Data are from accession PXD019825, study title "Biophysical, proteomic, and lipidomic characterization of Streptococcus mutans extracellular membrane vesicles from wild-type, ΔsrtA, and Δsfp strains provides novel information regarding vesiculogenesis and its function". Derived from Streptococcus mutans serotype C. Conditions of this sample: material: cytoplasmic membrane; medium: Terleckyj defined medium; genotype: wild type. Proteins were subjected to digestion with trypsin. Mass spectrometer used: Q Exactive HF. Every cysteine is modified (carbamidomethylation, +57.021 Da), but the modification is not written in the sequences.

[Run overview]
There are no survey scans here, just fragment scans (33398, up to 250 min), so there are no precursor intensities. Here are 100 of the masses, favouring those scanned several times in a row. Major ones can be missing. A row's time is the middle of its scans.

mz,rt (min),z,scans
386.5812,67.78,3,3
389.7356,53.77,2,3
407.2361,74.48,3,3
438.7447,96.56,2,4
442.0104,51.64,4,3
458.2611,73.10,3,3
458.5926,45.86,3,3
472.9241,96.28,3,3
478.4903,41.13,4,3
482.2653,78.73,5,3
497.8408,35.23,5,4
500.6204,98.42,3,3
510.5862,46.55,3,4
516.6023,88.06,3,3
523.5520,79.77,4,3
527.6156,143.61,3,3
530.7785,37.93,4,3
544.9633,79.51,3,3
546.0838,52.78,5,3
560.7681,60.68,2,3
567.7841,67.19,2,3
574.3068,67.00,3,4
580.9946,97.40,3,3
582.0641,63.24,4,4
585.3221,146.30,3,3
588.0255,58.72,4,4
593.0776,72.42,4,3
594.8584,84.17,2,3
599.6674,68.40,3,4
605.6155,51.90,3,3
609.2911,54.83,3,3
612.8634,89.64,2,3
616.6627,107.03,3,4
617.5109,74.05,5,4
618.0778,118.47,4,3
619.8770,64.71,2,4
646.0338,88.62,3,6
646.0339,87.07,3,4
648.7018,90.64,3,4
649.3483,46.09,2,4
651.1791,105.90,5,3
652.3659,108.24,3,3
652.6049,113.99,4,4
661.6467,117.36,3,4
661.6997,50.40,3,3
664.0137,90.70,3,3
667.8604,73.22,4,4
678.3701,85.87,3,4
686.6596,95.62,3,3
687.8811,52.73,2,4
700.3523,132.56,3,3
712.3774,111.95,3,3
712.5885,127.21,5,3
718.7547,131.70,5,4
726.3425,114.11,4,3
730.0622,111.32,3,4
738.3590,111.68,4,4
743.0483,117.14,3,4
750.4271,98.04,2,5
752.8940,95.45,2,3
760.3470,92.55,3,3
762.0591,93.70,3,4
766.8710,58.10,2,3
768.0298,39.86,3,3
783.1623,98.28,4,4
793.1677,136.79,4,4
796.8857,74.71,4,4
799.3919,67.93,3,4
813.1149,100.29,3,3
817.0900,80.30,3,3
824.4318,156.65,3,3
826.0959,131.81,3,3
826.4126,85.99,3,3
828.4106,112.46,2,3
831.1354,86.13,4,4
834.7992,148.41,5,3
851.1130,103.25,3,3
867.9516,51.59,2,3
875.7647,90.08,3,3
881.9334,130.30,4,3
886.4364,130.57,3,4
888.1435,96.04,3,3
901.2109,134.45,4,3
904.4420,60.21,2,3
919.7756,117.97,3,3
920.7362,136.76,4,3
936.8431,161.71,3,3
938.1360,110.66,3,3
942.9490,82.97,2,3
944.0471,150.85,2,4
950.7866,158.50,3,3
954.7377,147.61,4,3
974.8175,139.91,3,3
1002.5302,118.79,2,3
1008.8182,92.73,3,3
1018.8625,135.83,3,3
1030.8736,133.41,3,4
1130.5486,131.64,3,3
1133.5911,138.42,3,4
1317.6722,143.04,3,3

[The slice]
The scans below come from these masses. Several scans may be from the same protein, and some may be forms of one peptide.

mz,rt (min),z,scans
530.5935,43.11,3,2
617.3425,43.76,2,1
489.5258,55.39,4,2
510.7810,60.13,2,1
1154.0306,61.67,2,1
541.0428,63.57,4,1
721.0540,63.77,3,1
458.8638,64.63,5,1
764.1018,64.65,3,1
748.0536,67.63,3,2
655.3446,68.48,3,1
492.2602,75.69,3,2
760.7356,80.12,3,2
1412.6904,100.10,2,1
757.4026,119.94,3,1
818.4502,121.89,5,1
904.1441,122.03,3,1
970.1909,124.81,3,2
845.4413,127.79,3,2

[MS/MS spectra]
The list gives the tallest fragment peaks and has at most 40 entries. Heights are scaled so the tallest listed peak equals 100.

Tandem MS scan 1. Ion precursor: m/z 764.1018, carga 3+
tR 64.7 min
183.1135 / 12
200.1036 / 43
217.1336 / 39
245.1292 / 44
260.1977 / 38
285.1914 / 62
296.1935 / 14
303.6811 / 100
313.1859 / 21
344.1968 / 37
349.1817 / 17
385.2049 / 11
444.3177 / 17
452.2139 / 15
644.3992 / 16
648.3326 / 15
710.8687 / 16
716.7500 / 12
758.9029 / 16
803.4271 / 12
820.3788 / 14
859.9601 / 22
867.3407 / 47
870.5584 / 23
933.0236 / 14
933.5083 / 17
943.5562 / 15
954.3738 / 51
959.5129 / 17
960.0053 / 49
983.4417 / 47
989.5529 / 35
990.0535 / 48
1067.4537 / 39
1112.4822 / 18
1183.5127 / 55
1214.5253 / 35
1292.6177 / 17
Ions assigned:
  260.1977 y2
  444.3177 y4
  644.3992 y6
  870.5584 y8
  933.0236 y16++
  989.5529 y17++
  200.1036 b3
  313.1859 b4
  1292.6177 b12
  710.8687 b13++
  959.5129 b18++
  758.9029 b14-NH3++
  285.1914 a4
  990.0535 y17++ 13C
Proposed peptide: AAGIINDNRETHKLIAEALLK [very likely]
Source protein: ATP-dependent zinc metalloprotease FtsH (ftsH, Q8DWM7)

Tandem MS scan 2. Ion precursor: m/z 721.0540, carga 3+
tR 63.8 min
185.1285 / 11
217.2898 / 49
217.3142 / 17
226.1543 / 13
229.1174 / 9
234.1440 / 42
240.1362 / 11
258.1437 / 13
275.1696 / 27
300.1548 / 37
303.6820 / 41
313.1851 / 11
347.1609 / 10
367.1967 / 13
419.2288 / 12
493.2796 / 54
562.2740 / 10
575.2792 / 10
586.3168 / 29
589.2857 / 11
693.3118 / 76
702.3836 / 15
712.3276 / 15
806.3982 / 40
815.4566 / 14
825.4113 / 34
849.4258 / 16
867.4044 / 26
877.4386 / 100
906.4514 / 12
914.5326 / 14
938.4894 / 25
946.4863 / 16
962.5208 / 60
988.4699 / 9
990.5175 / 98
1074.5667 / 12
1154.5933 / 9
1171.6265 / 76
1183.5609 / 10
Ions assigned:
  234.1440 y2
  946.4863 y8
  1074.5667 y9
  1171.6265 y10
  586.3168 y10++
  562.2740 b6
  693.3118 b7
  347.1609 b7++
  806.3982 b8
  877.4386 b9
  990.5175 b10
  1154.5933 y10-NH3
  962.5208 a10
  185.1285 internal-IA
  226.1543 internal-PK
  240.1362 internal-KE-H2O
  258.1437 internal-KE
  712.3276 internal-PKEDQN
Proposed peptide: GRAGGYMIALPKEDQNLLSK [very likely]
Source protein: ATP-dependent zinc metalloprotease FtsH (ftsH, Q8DWM7)

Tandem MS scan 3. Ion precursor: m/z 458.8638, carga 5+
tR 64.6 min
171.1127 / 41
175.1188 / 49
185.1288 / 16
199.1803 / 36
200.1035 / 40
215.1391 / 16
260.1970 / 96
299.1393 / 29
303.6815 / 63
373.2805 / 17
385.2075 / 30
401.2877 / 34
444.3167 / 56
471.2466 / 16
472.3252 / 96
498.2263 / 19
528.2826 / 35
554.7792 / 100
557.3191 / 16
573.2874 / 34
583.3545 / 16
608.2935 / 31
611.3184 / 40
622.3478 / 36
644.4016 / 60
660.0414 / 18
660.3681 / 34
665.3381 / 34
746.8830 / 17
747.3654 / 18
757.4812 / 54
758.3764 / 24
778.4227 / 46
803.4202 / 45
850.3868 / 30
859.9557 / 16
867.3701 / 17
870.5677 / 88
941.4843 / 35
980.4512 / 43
Same neutral mass as scan 1, in a different charge state and at about the same time. Shared peaks include that scan's b3, y2, y4, y6 and y8.
Ions assigned:
  260.1970 y2
  373.2805 y3
  444.3167 y4
  644.4016 y6
  757.4812 y7
  870.5677 y8
  622.3478 y16+++
  660.0414 y17+++
  200.1035 b3
  385.2075 internal-IAEA
Proposed peptide: AAGIINDNRETHKLIAEALLK [very likely]
Source protein: ATP-dependent zinc metalloprotease FtsH (ftsH, Q8DWM7)

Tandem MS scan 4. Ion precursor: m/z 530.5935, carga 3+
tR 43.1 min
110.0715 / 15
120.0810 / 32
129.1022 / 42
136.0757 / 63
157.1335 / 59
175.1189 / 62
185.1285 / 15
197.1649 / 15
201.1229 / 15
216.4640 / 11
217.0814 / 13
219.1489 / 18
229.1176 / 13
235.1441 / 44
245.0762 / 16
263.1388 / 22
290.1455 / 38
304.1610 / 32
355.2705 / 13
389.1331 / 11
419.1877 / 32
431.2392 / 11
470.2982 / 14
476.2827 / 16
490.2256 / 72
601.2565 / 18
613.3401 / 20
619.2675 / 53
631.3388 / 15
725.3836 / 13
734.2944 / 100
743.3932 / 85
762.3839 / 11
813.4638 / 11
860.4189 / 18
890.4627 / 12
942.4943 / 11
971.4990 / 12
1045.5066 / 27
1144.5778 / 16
Ions assigned:
  175.1189 y1
  290.1455 y2
  419.1877 y3
  490.2256 y4
  619.2675 y5
  734.2944 y6
  355.2705 b3
  470.2982 b4
  743.3932 b7
  971.4990 b9
  601.2565 y5-H2O
  725.3836 b7-H2O
  201.1229 internal-ID-CO
  217.0814 internal-DE-CO
  229.1176 internal-ID
  245.0762 internal-DE
  389.1331 internal-DASD
Proposed peptide: KIIDASDIDEAEDR [near certain]
Source protein: ATP-dependent zinc metalloprotease FtsH (ftsH, Q8DWM7)

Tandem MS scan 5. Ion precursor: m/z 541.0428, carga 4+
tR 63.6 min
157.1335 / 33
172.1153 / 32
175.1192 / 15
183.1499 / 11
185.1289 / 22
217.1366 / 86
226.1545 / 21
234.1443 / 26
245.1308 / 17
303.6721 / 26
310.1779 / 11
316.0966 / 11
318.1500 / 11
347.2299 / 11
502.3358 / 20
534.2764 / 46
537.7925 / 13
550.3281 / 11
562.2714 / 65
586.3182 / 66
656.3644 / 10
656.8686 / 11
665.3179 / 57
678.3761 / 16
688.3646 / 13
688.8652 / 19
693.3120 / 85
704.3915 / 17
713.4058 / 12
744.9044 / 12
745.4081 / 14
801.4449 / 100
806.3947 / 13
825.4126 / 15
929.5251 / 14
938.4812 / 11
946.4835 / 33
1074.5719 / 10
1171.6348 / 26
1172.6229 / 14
The same neutral mass as scan 2, at another charge and at about the same time. Recurring here: that scan's b6, b7, b8, y2, y8, y9, y10 and y10++.
Ions assigned:
  234.1443 y2
  347.2299 y3
  946.4835 y8
  1074.5719 y9
  537.7925 y9++
  1171.6348 y10
  586.3182 y10++
  678.3761 y12++
  562.2714 b6
  693.3120 b7
  806.3947 b8
  534.2764 a6
  665.3179 a7
Proposed peptide: GRAGGYMIALPKEDQNLLSK [very likely]
Source protein: ATP-dependent zinc metalloprotease FtsH (ftsH, Q8DWM7)

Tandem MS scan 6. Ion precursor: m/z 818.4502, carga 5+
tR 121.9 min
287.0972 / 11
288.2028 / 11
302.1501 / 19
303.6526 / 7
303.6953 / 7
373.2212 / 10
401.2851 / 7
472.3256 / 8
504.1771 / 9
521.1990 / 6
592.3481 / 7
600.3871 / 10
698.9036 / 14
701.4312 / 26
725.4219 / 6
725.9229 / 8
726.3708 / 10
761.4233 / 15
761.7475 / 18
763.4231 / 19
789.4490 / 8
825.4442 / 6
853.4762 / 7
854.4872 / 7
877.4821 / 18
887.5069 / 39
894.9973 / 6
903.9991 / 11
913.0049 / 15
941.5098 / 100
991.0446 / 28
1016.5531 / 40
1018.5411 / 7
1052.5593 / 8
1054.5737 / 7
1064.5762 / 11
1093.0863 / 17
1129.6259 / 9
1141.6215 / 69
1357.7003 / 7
Ions assigned:
  592.3481 y11++
  698.9036 y13++
  763.4231 y14++
  877.4821 y16++
  913.0049 y17++
  941.5098 y18++
  991.0446 y19++
  1064.5762 y20++
  1093.0863 y21++
  1141.6215 y22++
  761.4233 y22+++
  726.3708 b7
  825.4442 b8
  1052.5593 b10
  725.4219 b14++
  789.4490 b15++
  853.4762 b16++
  903.9991 b17++
  1054.5737 b20++
  894.9973 b17-H2O++
  302.1501 internal-PGF
  725.9229 b14++ 13C
Proposed peptide: NKPLASDVNLKVVAQQTPGFVGADLENVLNEAALVAARR [very likely]
Source protein: ATP-dependent zinc metalloprotease FtsH (ftsH, Q8DWM7)

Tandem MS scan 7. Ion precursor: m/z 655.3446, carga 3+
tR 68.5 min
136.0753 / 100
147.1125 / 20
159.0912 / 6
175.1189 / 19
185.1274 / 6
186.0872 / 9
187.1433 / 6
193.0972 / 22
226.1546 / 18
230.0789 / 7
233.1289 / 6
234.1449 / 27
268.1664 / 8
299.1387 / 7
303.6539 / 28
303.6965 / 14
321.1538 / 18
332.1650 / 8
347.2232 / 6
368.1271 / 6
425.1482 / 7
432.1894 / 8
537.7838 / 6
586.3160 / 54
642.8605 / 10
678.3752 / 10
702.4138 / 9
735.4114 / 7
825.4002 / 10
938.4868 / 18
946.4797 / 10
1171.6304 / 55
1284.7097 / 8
Relative to scan 2, the neutral mass is about 197.13 Da lighter. The peaks in common include that scan's y2, y8, y10 and y10++.
Ions assigned:
  147.1125 y1
  234.1449 y2
  347.2232 y3
  702.4138 y6
  946.4797 y8
  537.7838 y9++
  1171.6304 y10
  586.3160 y10++
  1284.7097 y11
  642.8605 y11++
  678.3752 y12++
  186.0872 b3
  938.4868 y17-NH3++
  432.1894 b5-CH4SO
  185.1274 internal-IA
  226.1546 internal-PK
  332.1650 internal-M[+15.9949]IA
  368.1271 internal-GYM[+15.9949]
  425.1482 internal-GGYM[+15.9949]
  136.0753 immonium Y
Proposed peptide: AGGYM[+15.9949]IALPKEDQNLLSK [near certain]
Source protein: ATP-dependent zinc metalloprotease FtsH (ftsH, Q8DWM7)

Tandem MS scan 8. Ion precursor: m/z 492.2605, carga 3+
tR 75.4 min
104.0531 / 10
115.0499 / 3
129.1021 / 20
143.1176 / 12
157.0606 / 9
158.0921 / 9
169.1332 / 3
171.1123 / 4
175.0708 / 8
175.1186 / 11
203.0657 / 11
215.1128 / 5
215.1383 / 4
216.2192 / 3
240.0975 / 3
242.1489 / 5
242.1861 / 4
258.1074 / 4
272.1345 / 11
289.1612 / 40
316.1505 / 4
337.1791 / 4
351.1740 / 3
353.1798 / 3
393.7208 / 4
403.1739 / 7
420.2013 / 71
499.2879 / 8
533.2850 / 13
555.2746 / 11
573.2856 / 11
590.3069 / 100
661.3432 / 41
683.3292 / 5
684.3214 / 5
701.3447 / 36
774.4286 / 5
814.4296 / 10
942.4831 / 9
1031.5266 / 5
Ions assigned:
  175.1186 y1
  289.1612 y3
  420.2013 y4
  533.2850 y5
  590.3069 y6
  661.3432 y7
  774.4286 y8
  1031.5266 y10
  203.0657 b2
  316.1505 b3
  573.2856 b5
  701.3447 b6
  351.1740 b6++
  814.4296 b7
  942.4831 b9
  158.0921 y1-NH3
  215.1128 y2-NH3
  272.1345 y3-NH3
  403.1739 y4-NH3
  555.2746 b5-H2O
  683.3292 b6-H2O
  684.3214 b6-NH3
  175.0708 a2
  115.0499 internal-GG
  143.1176 internal-GL-CO
  171.1123 internal-GL
  240.0975 internal-EQ-H2O
  242.1489 internal-QL
  242.1861 internal-LK
  258.1074 internal-EQ
  499.2879 internal-LKEQ
  104.0531 immonium M
Proposed peptide: SDLKEQLAGLMGGR [near certain]
Source protein: ATP-dependent zinc metalloprotease FtsH (ftsH, Q8DWM7)

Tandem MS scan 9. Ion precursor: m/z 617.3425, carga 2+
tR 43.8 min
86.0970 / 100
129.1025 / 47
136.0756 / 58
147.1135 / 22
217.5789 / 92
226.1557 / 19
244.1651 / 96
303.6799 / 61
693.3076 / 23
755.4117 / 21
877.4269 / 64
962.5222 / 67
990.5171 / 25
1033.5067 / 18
Relative to scan 2, this peptide measures about 927.47 Da lighter. The peaks in common include scan 2's b7, b9 and b10.
Ions assigned:
  147.1135 y1
  244.1651 y2
  693.3076 b7
  877.4269 b9
  990.5171 b10
  129.1025 y1-H2O
  226.1557 y2-H2O
  962.5222 a10
  86.0970 immonium L/I
  136.0756 immonium Y
Proposed peptide: GRAGGYMIALPK [very likely]
Source protein: ATP-dependent zinc metalloprotease FtsH (ftsH, Q8DWM7)

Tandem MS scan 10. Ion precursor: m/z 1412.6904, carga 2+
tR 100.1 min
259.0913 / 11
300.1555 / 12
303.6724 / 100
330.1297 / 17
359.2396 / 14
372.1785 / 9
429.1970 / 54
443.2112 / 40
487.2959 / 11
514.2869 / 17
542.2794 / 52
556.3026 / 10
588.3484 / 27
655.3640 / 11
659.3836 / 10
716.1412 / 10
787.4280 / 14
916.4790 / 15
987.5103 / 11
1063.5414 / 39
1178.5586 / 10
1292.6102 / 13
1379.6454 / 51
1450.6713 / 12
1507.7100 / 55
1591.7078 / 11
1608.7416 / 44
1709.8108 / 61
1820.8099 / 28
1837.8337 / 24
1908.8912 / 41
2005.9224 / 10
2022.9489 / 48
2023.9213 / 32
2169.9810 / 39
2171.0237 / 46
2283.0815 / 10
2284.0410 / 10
Ions assigned:
  359.2396 y3
  487.2959 y4
  588.3484 y5
  659.3836 y6
  787.4280 y7
  1063.5414 y9
  1178.5586 y10
  1292.6102 y11
  1379.6454 y12
  1450.6713 y13
  1507.7100 y14
  1608.7416 y15
  1709.8108 y16
  1837.8337 y17
  2022.9489 y19
  2169.9810 y20
  2283.0815 y21
  300.1555 b3
  429.1970 b4
  542.2794 b5
  655.3640 b6
  916.4790 b8
  987.5103 b9
  1908.8912 b18
  1591.7078 y15-NH3
  1820.8099 y17-NH3
  2005.9224 y19-NH3
  514.2869 a5
  259.0913 internal-EE
  330.1297 internal-AEE
  443.2112 internal-AEEI
Proposed peptide: VAEEIIFNAQTTGASNDFEQATQLAR [near certain]
Source protein: ATP-dependent zinc metalloprotease FtsH (ftsH, Q8DWM7)

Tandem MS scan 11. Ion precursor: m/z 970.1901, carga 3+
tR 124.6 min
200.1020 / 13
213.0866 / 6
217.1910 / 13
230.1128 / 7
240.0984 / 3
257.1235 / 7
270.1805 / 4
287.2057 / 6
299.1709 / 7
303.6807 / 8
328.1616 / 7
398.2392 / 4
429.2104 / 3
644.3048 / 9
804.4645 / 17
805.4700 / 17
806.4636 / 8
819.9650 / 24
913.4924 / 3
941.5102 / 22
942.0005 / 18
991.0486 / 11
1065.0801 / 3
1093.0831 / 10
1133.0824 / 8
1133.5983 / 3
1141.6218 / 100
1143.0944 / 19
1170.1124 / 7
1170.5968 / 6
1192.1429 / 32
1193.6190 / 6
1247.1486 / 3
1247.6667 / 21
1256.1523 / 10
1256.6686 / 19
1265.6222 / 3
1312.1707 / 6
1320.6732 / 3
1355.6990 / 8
Compared with scan 6, this peptide measures about 1179.67 Da lighter. The peaks in common include that scan's y18++, y19++, y21++ and y22++.
Ions assigned:
  819.9650 y15++
  941.5102 y18++
  991.0486 y19++
  1093.0831 y21++
  1141.6218 y22++
  1192.1429 y23++
  1256.1523 y24++
  1355.6990 y26++
  270.1805 b3
  398.2392 b4
  1133.0824 y22-NH3++
  1247.1486 y24-H2O++
  1247.6667 y24-NH3++
  200.1020 internal-AQ
  230.1128 internal-QT
  257.1235 internal-QQ
  299.1709 internal-VAQ
  328.1616 internal-AQQ
  429.2104 internal-AQQT
Proposed peptide: VVAQQTPGFVGADLENVLNEAALVAARR [very likely]
Source protein: ATP-dependent zinc metalloprotease FtsH (ftsH, Q8DWM7)

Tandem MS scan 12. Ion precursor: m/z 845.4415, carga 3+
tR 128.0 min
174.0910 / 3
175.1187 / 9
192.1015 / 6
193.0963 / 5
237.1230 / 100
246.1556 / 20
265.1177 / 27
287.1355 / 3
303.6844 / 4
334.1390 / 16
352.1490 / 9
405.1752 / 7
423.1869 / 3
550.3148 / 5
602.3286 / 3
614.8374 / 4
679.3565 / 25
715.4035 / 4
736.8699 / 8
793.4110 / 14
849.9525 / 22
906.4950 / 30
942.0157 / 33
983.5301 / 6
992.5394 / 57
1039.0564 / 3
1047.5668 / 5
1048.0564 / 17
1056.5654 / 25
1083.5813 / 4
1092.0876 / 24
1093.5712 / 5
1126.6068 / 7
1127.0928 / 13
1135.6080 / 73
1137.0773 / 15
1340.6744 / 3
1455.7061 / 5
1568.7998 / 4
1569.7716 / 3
Ions assigned:
  175.1187 y1
  246.1556 y2
  602.3286 y5
  715.4035 y6
  550.3148 y9++
  614.8374 y10++
  679.3565 y11++
  736.8699 y12++
  793.4110 y13++
  849.9525 y14++
  906.4950 y15++
  942.0157 y16++
  992.5394 y17++
  1056.5654 y18++
  1092.0876 y19++
  1135.6080 y20++
  265.1177 b2
  352.1490 b3
  423.1869 b4
  983.5301 y8-NH3
  1340.6744 y11-NH3
  1455.7061 y12-NH3
  1568.7998 y13-NH3
  1047.5668 y18-H2O++
  1048.0564 y18-NH3++
  1083.5813 y19-NH3++
  1126.6068 y20-H2O++
  1127.0928 y20-NH3++
  334.1390 b3-H2O
  405.1752 b4-H2O
  237.1230 a2
  287.1355 internal-SAQ
Proposed peptide: TYSAQTALLIDEEVRELLNEAR [near certain]
Source protein: ATP-dependent zinc metalloprotease FtsH (ftsH, Q8DWM7)

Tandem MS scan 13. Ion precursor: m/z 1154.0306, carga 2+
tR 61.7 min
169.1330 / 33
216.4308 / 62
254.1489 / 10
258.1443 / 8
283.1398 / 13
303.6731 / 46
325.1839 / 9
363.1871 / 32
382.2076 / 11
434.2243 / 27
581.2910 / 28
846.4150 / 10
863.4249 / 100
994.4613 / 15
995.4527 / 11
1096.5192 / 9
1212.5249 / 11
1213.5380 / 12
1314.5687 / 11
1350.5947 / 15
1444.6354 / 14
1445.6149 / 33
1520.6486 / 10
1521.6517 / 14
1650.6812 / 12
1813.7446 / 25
Ions assigned:
  363.1871 y3
  434.2243 y4
  581.2910 y5
  863.4249 y8
  994.4613 y9
  1212.5249 y11
  1520.6486 y14
  1444.6354 b13
  258.1443 y2-H2O
  1445.6149 y13-H2O
  254.1489 internal-GPV
  283.1398 internal-PGQ
  325.1839 internal-PVQ
  382.2076 internal-GPVQ
  1213.5380 y11 13C
  1521.6517 y14 13C
Proposed peptide: LGPVQYEGNHSMMPGQFASEK [very likely]
Source protein: ATP-dependent zinc metalloprotease FtsH (ftsH, Q8DWM7)

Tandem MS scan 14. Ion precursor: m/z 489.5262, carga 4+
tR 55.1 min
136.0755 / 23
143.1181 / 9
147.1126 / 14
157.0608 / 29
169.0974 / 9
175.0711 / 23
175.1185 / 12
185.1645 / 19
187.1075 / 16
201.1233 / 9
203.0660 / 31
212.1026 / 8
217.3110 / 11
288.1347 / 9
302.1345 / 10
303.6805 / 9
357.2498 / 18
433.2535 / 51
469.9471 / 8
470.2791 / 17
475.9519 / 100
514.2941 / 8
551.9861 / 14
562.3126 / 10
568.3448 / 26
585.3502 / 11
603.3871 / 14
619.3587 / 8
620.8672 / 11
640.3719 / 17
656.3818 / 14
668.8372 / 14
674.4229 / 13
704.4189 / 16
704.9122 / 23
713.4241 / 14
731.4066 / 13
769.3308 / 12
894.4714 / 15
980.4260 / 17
Ions assigned:
  147.1126 y1
  713.4241 y12++
  475.9519 y12+++
  514.2941 y13+++
  551.9861 y14+++
  203.0660 b2
  302.1345 b3
  620.8672 y10-NH3++
  656.3818 y11-NH3++
  704.4189 y12-H2O++
  704.9122 y12-NH3++
  175.0711 a2
Proposed peptide: SDVLDPALLRPGRFDRK [very likely]
Source protein: ATP-dependent zinc metalloprotease FtsH (ftsH, Q8DWM7)
Probably co-isolated: MGTFHYYPNPLK [z=3] - y3 357.2498, y5 568.3448, y6 731.4066, y7 894.4714

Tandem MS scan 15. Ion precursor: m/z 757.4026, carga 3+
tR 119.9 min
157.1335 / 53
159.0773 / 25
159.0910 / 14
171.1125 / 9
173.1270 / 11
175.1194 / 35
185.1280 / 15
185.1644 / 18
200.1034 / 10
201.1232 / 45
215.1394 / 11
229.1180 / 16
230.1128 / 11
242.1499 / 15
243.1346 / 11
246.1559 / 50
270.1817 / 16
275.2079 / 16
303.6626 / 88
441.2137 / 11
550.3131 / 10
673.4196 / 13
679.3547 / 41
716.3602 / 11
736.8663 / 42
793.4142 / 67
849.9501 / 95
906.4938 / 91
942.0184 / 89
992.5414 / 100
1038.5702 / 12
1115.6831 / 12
Against scan 12, this peptide measures about 264.12 Da lighter. Shared peaks include scan 12's y9++, y11++, y12++, y13++, y14++, y15++, y16++ and y17++.
Ions assigned:
  175.1194 y1
  246.1559 y2
  550.3131 y9++
  679.3547 y11++
  736.8663 y12++
  793.4142 y13++
  849.9501 y14++
  906.4938 y15++
  942.0184 y16++
  992.5414 y17++
  159.0773 b2
  441.2137 b5-H2O
  157.1335 internal-AL-CO
  185.1280 internal-AL
  200.1034 internal-AQ
  201.1232 internal-ID-CO
  215.1394 internal-EL-CO
  229.1180 internal-ID
  230.1128 internal-QT
  243.1346 internal-EL
Proposed peptide: SAQTALLIDEEVRELLNEAR [near certain]
Source protein: ATP-dependent zinc metalloprotease FtsH (ftsH, Q8DWM7)

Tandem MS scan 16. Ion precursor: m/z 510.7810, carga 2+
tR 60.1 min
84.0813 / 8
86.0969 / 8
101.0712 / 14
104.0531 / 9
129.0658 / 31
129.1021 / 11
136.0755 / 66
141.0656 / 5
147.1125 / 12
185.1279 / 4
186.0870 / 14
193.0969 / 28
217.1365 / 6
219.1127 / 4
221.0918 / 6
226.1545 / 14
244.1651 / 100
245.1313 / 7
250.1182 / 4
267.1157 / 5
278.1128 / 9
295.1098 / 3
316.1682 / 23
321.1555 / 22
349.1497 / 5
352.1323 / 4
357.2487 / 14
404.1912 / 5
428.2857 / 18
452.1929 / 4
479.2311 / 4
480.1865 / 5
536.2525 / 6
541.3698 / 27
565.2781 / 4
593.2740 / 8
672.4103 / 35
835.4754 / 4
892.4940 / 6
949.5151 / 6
Compared with scan 9, the neutral mass is about 213.12 Da lighter. The peaks in common include that scan's y1 and y2. Moved by the same mass: scan 9's b7 to 480.1865 (b5 here).
Ions assigned:
  147.1125 y1
  244.1651 y2
  357.2487 y3
  428.2857 y4
  541.3698 y5
  672.4103 y6
  835.4754 y7
  892.4940 y8
  949.5151 y9
  129.0658 b2
  186.0870 b3
  349.1497 b4
  480.1865 b5
  593.2740 b6
  129.1021 y1-H2O
  226.1545 y2-H2O
  101.0712 a2
  321.1555 a4
  452.1929 a5
  565.2781 a6
  185.1279 internal-IA
  193.0969 internal-GY-CO
  217.1365 internal-MI-CO
  221.0918 internal-GY
  245.1313 internal-MI
  267.1157 internal-YM-CO
  278.1128 internal-GGY
  295.1098 internal-YM
  316.1682 internal-MIA
  352.1323 internal-GYM
  479.2311 internal-YMIA
  84.0813 immonium K-NH3
  86.0969 immonium L/I
  104.0531 immonium M
  136.0755 immonium Y
Proposed peptide: AGGYMIALPK [near certain]
Source protein: ATP-dependent zinc metalloprotease FtsH (ftsH, Q8DWM7)

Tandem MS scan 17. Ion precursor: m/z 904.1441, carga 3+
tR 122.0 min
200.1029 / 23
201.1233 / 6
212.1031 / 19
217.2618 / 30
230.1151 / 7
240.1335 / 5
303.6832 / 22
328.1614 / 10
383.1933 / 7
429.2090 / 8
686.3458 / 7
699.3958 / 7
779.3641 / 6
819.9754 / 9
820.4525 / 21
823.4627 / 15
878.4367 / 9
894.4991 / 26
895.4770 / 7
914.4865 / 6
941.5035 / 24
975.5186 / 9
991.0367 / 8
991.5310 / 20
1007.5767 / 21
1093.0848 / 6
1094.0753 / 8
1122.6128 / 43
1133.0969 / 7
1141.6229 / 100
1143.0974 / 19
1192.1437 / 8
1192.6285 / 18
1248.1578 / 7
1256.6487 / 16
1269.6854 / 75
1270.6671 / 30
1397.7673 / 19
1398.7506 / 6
Compared with scan 11, the neutral mass is about 198.14 Da lighter. Shared peaks include that scan's y15++, y18++, y19++, y21++, y22++ and y23++. Shifted by that mass: that scan's b4 to 200.1029 (b2 here).
Ions assigned:
  819.9754 y15++
  941.5035 y18++
  991.0367 y19++
  1093.0848 y21++
  1141.6229 y22++
  1192.1437 y23++
  200.1029 b2
  328.1614 b3
  429.2090 b4
  1133.0969 y22-NH3++
Proposed peptide: AQQTPGFVGADLENVLNEAALVAARR [very likely]
Source protein: ATP-dependent zinc metalloprotease FtsH (ftsH, Q8DWM7)

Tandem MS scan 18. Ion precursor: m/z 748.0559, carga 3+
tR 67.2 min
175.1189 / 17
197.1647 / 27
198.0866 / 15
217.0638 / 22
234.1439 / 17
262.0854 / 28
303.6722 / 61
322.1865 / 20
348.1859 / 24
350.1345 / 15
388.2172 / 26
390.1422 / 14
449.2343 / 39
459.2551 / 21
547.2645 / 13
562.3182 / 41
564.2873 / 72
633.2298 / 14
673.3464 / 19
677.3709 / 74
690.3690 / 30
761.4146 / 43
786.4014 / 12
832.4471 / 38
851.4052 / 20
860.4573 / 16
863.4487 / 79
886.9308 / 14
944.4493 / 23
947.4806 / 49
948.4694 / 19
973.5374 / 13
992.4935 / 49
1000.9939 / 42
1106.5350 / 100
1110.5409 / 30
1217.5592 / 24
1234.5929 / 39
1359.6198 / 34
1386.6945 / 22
Ions assigned:
  234.1439 y2
  388.2172 y4
  459.2551 y5
  1386.6945 y13
  851.4052 y16++
  886.9308 y17++
  944.4493 y18++
  1000.9939 y19++
  992.4935 y19-NH3++
  947.4806 b18-H2O++
Proposed peptide: KIIDASDIDEAEDRVIAGPSK [very likely]; alternatively AKYVNDLGLSAYDAAQLTNSK [long shot]
The evidence is split between these peptides.
Source protein: ATP-dependent zinc metalloprotease FtsH (ftsH, Q8DWM7)
Probably co-isolated: M[+15.9949]NQNEWLNQFR [z=2] - y1 175.1189, b2 262.0854, y2 322.1865, b3 390.1422, y4 564.2873, b5 633.2298, y5 677.3709, y6 863.4487, y8 1106.5350, y9 1234.5929

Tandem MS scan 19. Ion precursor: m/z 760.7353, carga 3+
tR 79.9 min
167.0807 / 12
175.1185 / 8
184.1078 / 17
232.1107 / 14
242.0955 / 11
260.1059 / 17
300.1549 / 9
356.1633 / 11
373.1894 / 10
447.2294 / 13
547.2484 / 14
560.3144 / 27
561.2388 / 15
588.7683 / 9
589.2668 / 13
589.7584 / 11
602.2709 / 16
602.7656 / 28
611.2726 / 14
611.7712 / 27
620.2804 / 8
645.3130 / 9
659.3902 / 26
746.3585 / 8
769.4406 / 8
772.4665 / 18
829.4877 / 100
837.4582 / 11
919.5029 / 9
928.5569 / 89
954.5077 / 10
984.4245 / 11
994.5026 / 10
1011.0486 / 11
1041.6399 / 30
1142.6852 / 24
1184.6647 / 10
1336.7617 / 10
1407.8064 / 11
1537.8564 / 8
Ions assigned:
  175.1185 y1
  447.2294 y4
  560.3144 y5
  772.4665 y7
  829.4877 y8
  928.5569 y9
  1041.6399 y10
  1142.6852 y11
  1336.7617 y13
  1407.8064 y14
  837.4582 y16++
  954.5077 y18++
  1011.0486 y19++
  260.1059 b2
  373.1894 b3
  620.2804 b11++
  242.0955 b2-H2O
  356.1633 b3-NH3
  984.4245 b9-NH3
  561.2388 b10-NH3++
  611.2726 b11-H2O++
  611.7712 b11-NH3++
  746.3585 b14-NH3++
  232.1107 a2
Proposed peptide: QMIAYHEAGHTIVGLVLSNAR [near certain]
Source protein: ATP-dependent zinc metalloprotease FtsH (ftsH, Q8DWM7)

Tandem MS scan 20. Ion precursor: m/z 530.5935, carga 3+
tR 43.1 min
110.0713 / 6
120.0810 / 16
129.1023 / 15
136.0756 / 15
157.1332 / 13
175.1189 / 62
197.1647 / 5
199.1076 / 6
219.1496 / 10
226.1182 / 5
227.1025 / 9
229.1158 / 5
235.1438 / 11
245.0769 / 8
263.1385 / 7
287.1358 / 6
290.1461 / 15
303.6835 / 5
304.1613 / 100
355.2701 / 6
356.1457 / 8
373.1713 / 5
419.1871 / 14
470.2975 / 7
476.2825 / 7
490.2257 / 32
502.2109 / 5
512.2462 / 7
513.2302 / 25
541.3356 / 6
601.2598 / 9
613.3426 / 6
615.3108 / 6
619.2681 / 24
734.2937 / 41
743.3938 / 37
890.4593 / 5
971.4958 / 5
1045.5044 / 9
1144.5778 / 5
The same precursor as scan 4 and at about the same time. Shared peaks include scan 4's b7, b9, y1, y2, y3, y4, y5 and y6.
Ions assigned:
  175.1189 y1
  290.1461 y2
  419.1871 y3
  490.2257 y4
  619.2681 y5
  734.2937 y6
  355.2701 b3
  470.2975 b4
  541.3356 b5
  743.3938 b7
  971.4958 b9
  601.2598 y5-H2O
  245.0769 internal-DE
Proposed peptide: KIIDASDIDEAEDR [near certain]
Source protein: ATP-dependent zinc metalloprotease FtsH (ftsH, Q8DWM7)

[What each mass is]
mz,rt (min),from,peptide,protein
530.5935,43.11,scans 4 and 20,KIIDASDIDEAEDR,ftsH
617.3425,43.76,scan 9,GRAGGYMIALPK,ftsH
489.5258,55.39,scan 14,SDVLDPALLRPGRFDRK,ftsH
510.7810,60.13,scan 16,AGGYMIALPK,ftsH
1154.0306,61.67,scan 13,LGPVQYEGNHSMMPGQFASEK,ftsH
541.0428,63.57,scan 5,GRAGGYMIALPKEDQNLLSK,ftsH
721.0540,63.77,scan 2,GRAGGYMIALPKEDQNLLSK,ftsH
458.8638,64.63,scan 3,AAGIINDNRETHKLIAEALLK,ftsH
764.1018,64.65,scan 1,AAGIINDNRETHKLIAEALLK,ftsH
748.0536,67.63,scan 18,KIIDASDIDEAEDRVIAGPSK,ftsH
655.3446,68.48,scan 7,AGGYM[+15.9949]IALPKEDQNLLSK,ftsH
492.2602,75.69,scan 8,SDLKEQLAGLMGGR,ftsH
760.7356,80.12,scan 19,QMIAYHEAGHTIVGLVLSNAR,ftsH
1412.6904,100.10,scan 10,VAEEIIFNAQTTGASNDFEQATQLAR,ftsH
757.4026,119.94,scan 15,SAQTALLIDEEVRELLNEAR,ftsH
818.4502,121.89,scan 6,NKPLASDVNLKVVAQQTPGFVGADLENVLNEAALVAARR,ftsH
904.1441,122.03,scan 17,AQQTPGFVGADLENVLNEAALVAARR,ftsH
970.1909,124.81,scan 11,VVAQQTPGFVGADLENVLNEAALVAARR,ftsH
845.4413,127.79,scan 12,TYSAQTALLIDEEVRELLNEAR,ftsH

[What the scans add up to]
- Scans 1, 2, 3, 4, 5, 6, 7, 8, 9, 10, 11, 12, 13, 14, 15, 16, 17, 18, 19 and 20: 17 peptides of ATP-dependent zinc metalloprotease FtsH (ftsH, Q8DWM7). These scans cover residues 334-350, 371-409, 412-432, 443-463, 474-533, 545-587 and 590-610 of its 656 residues.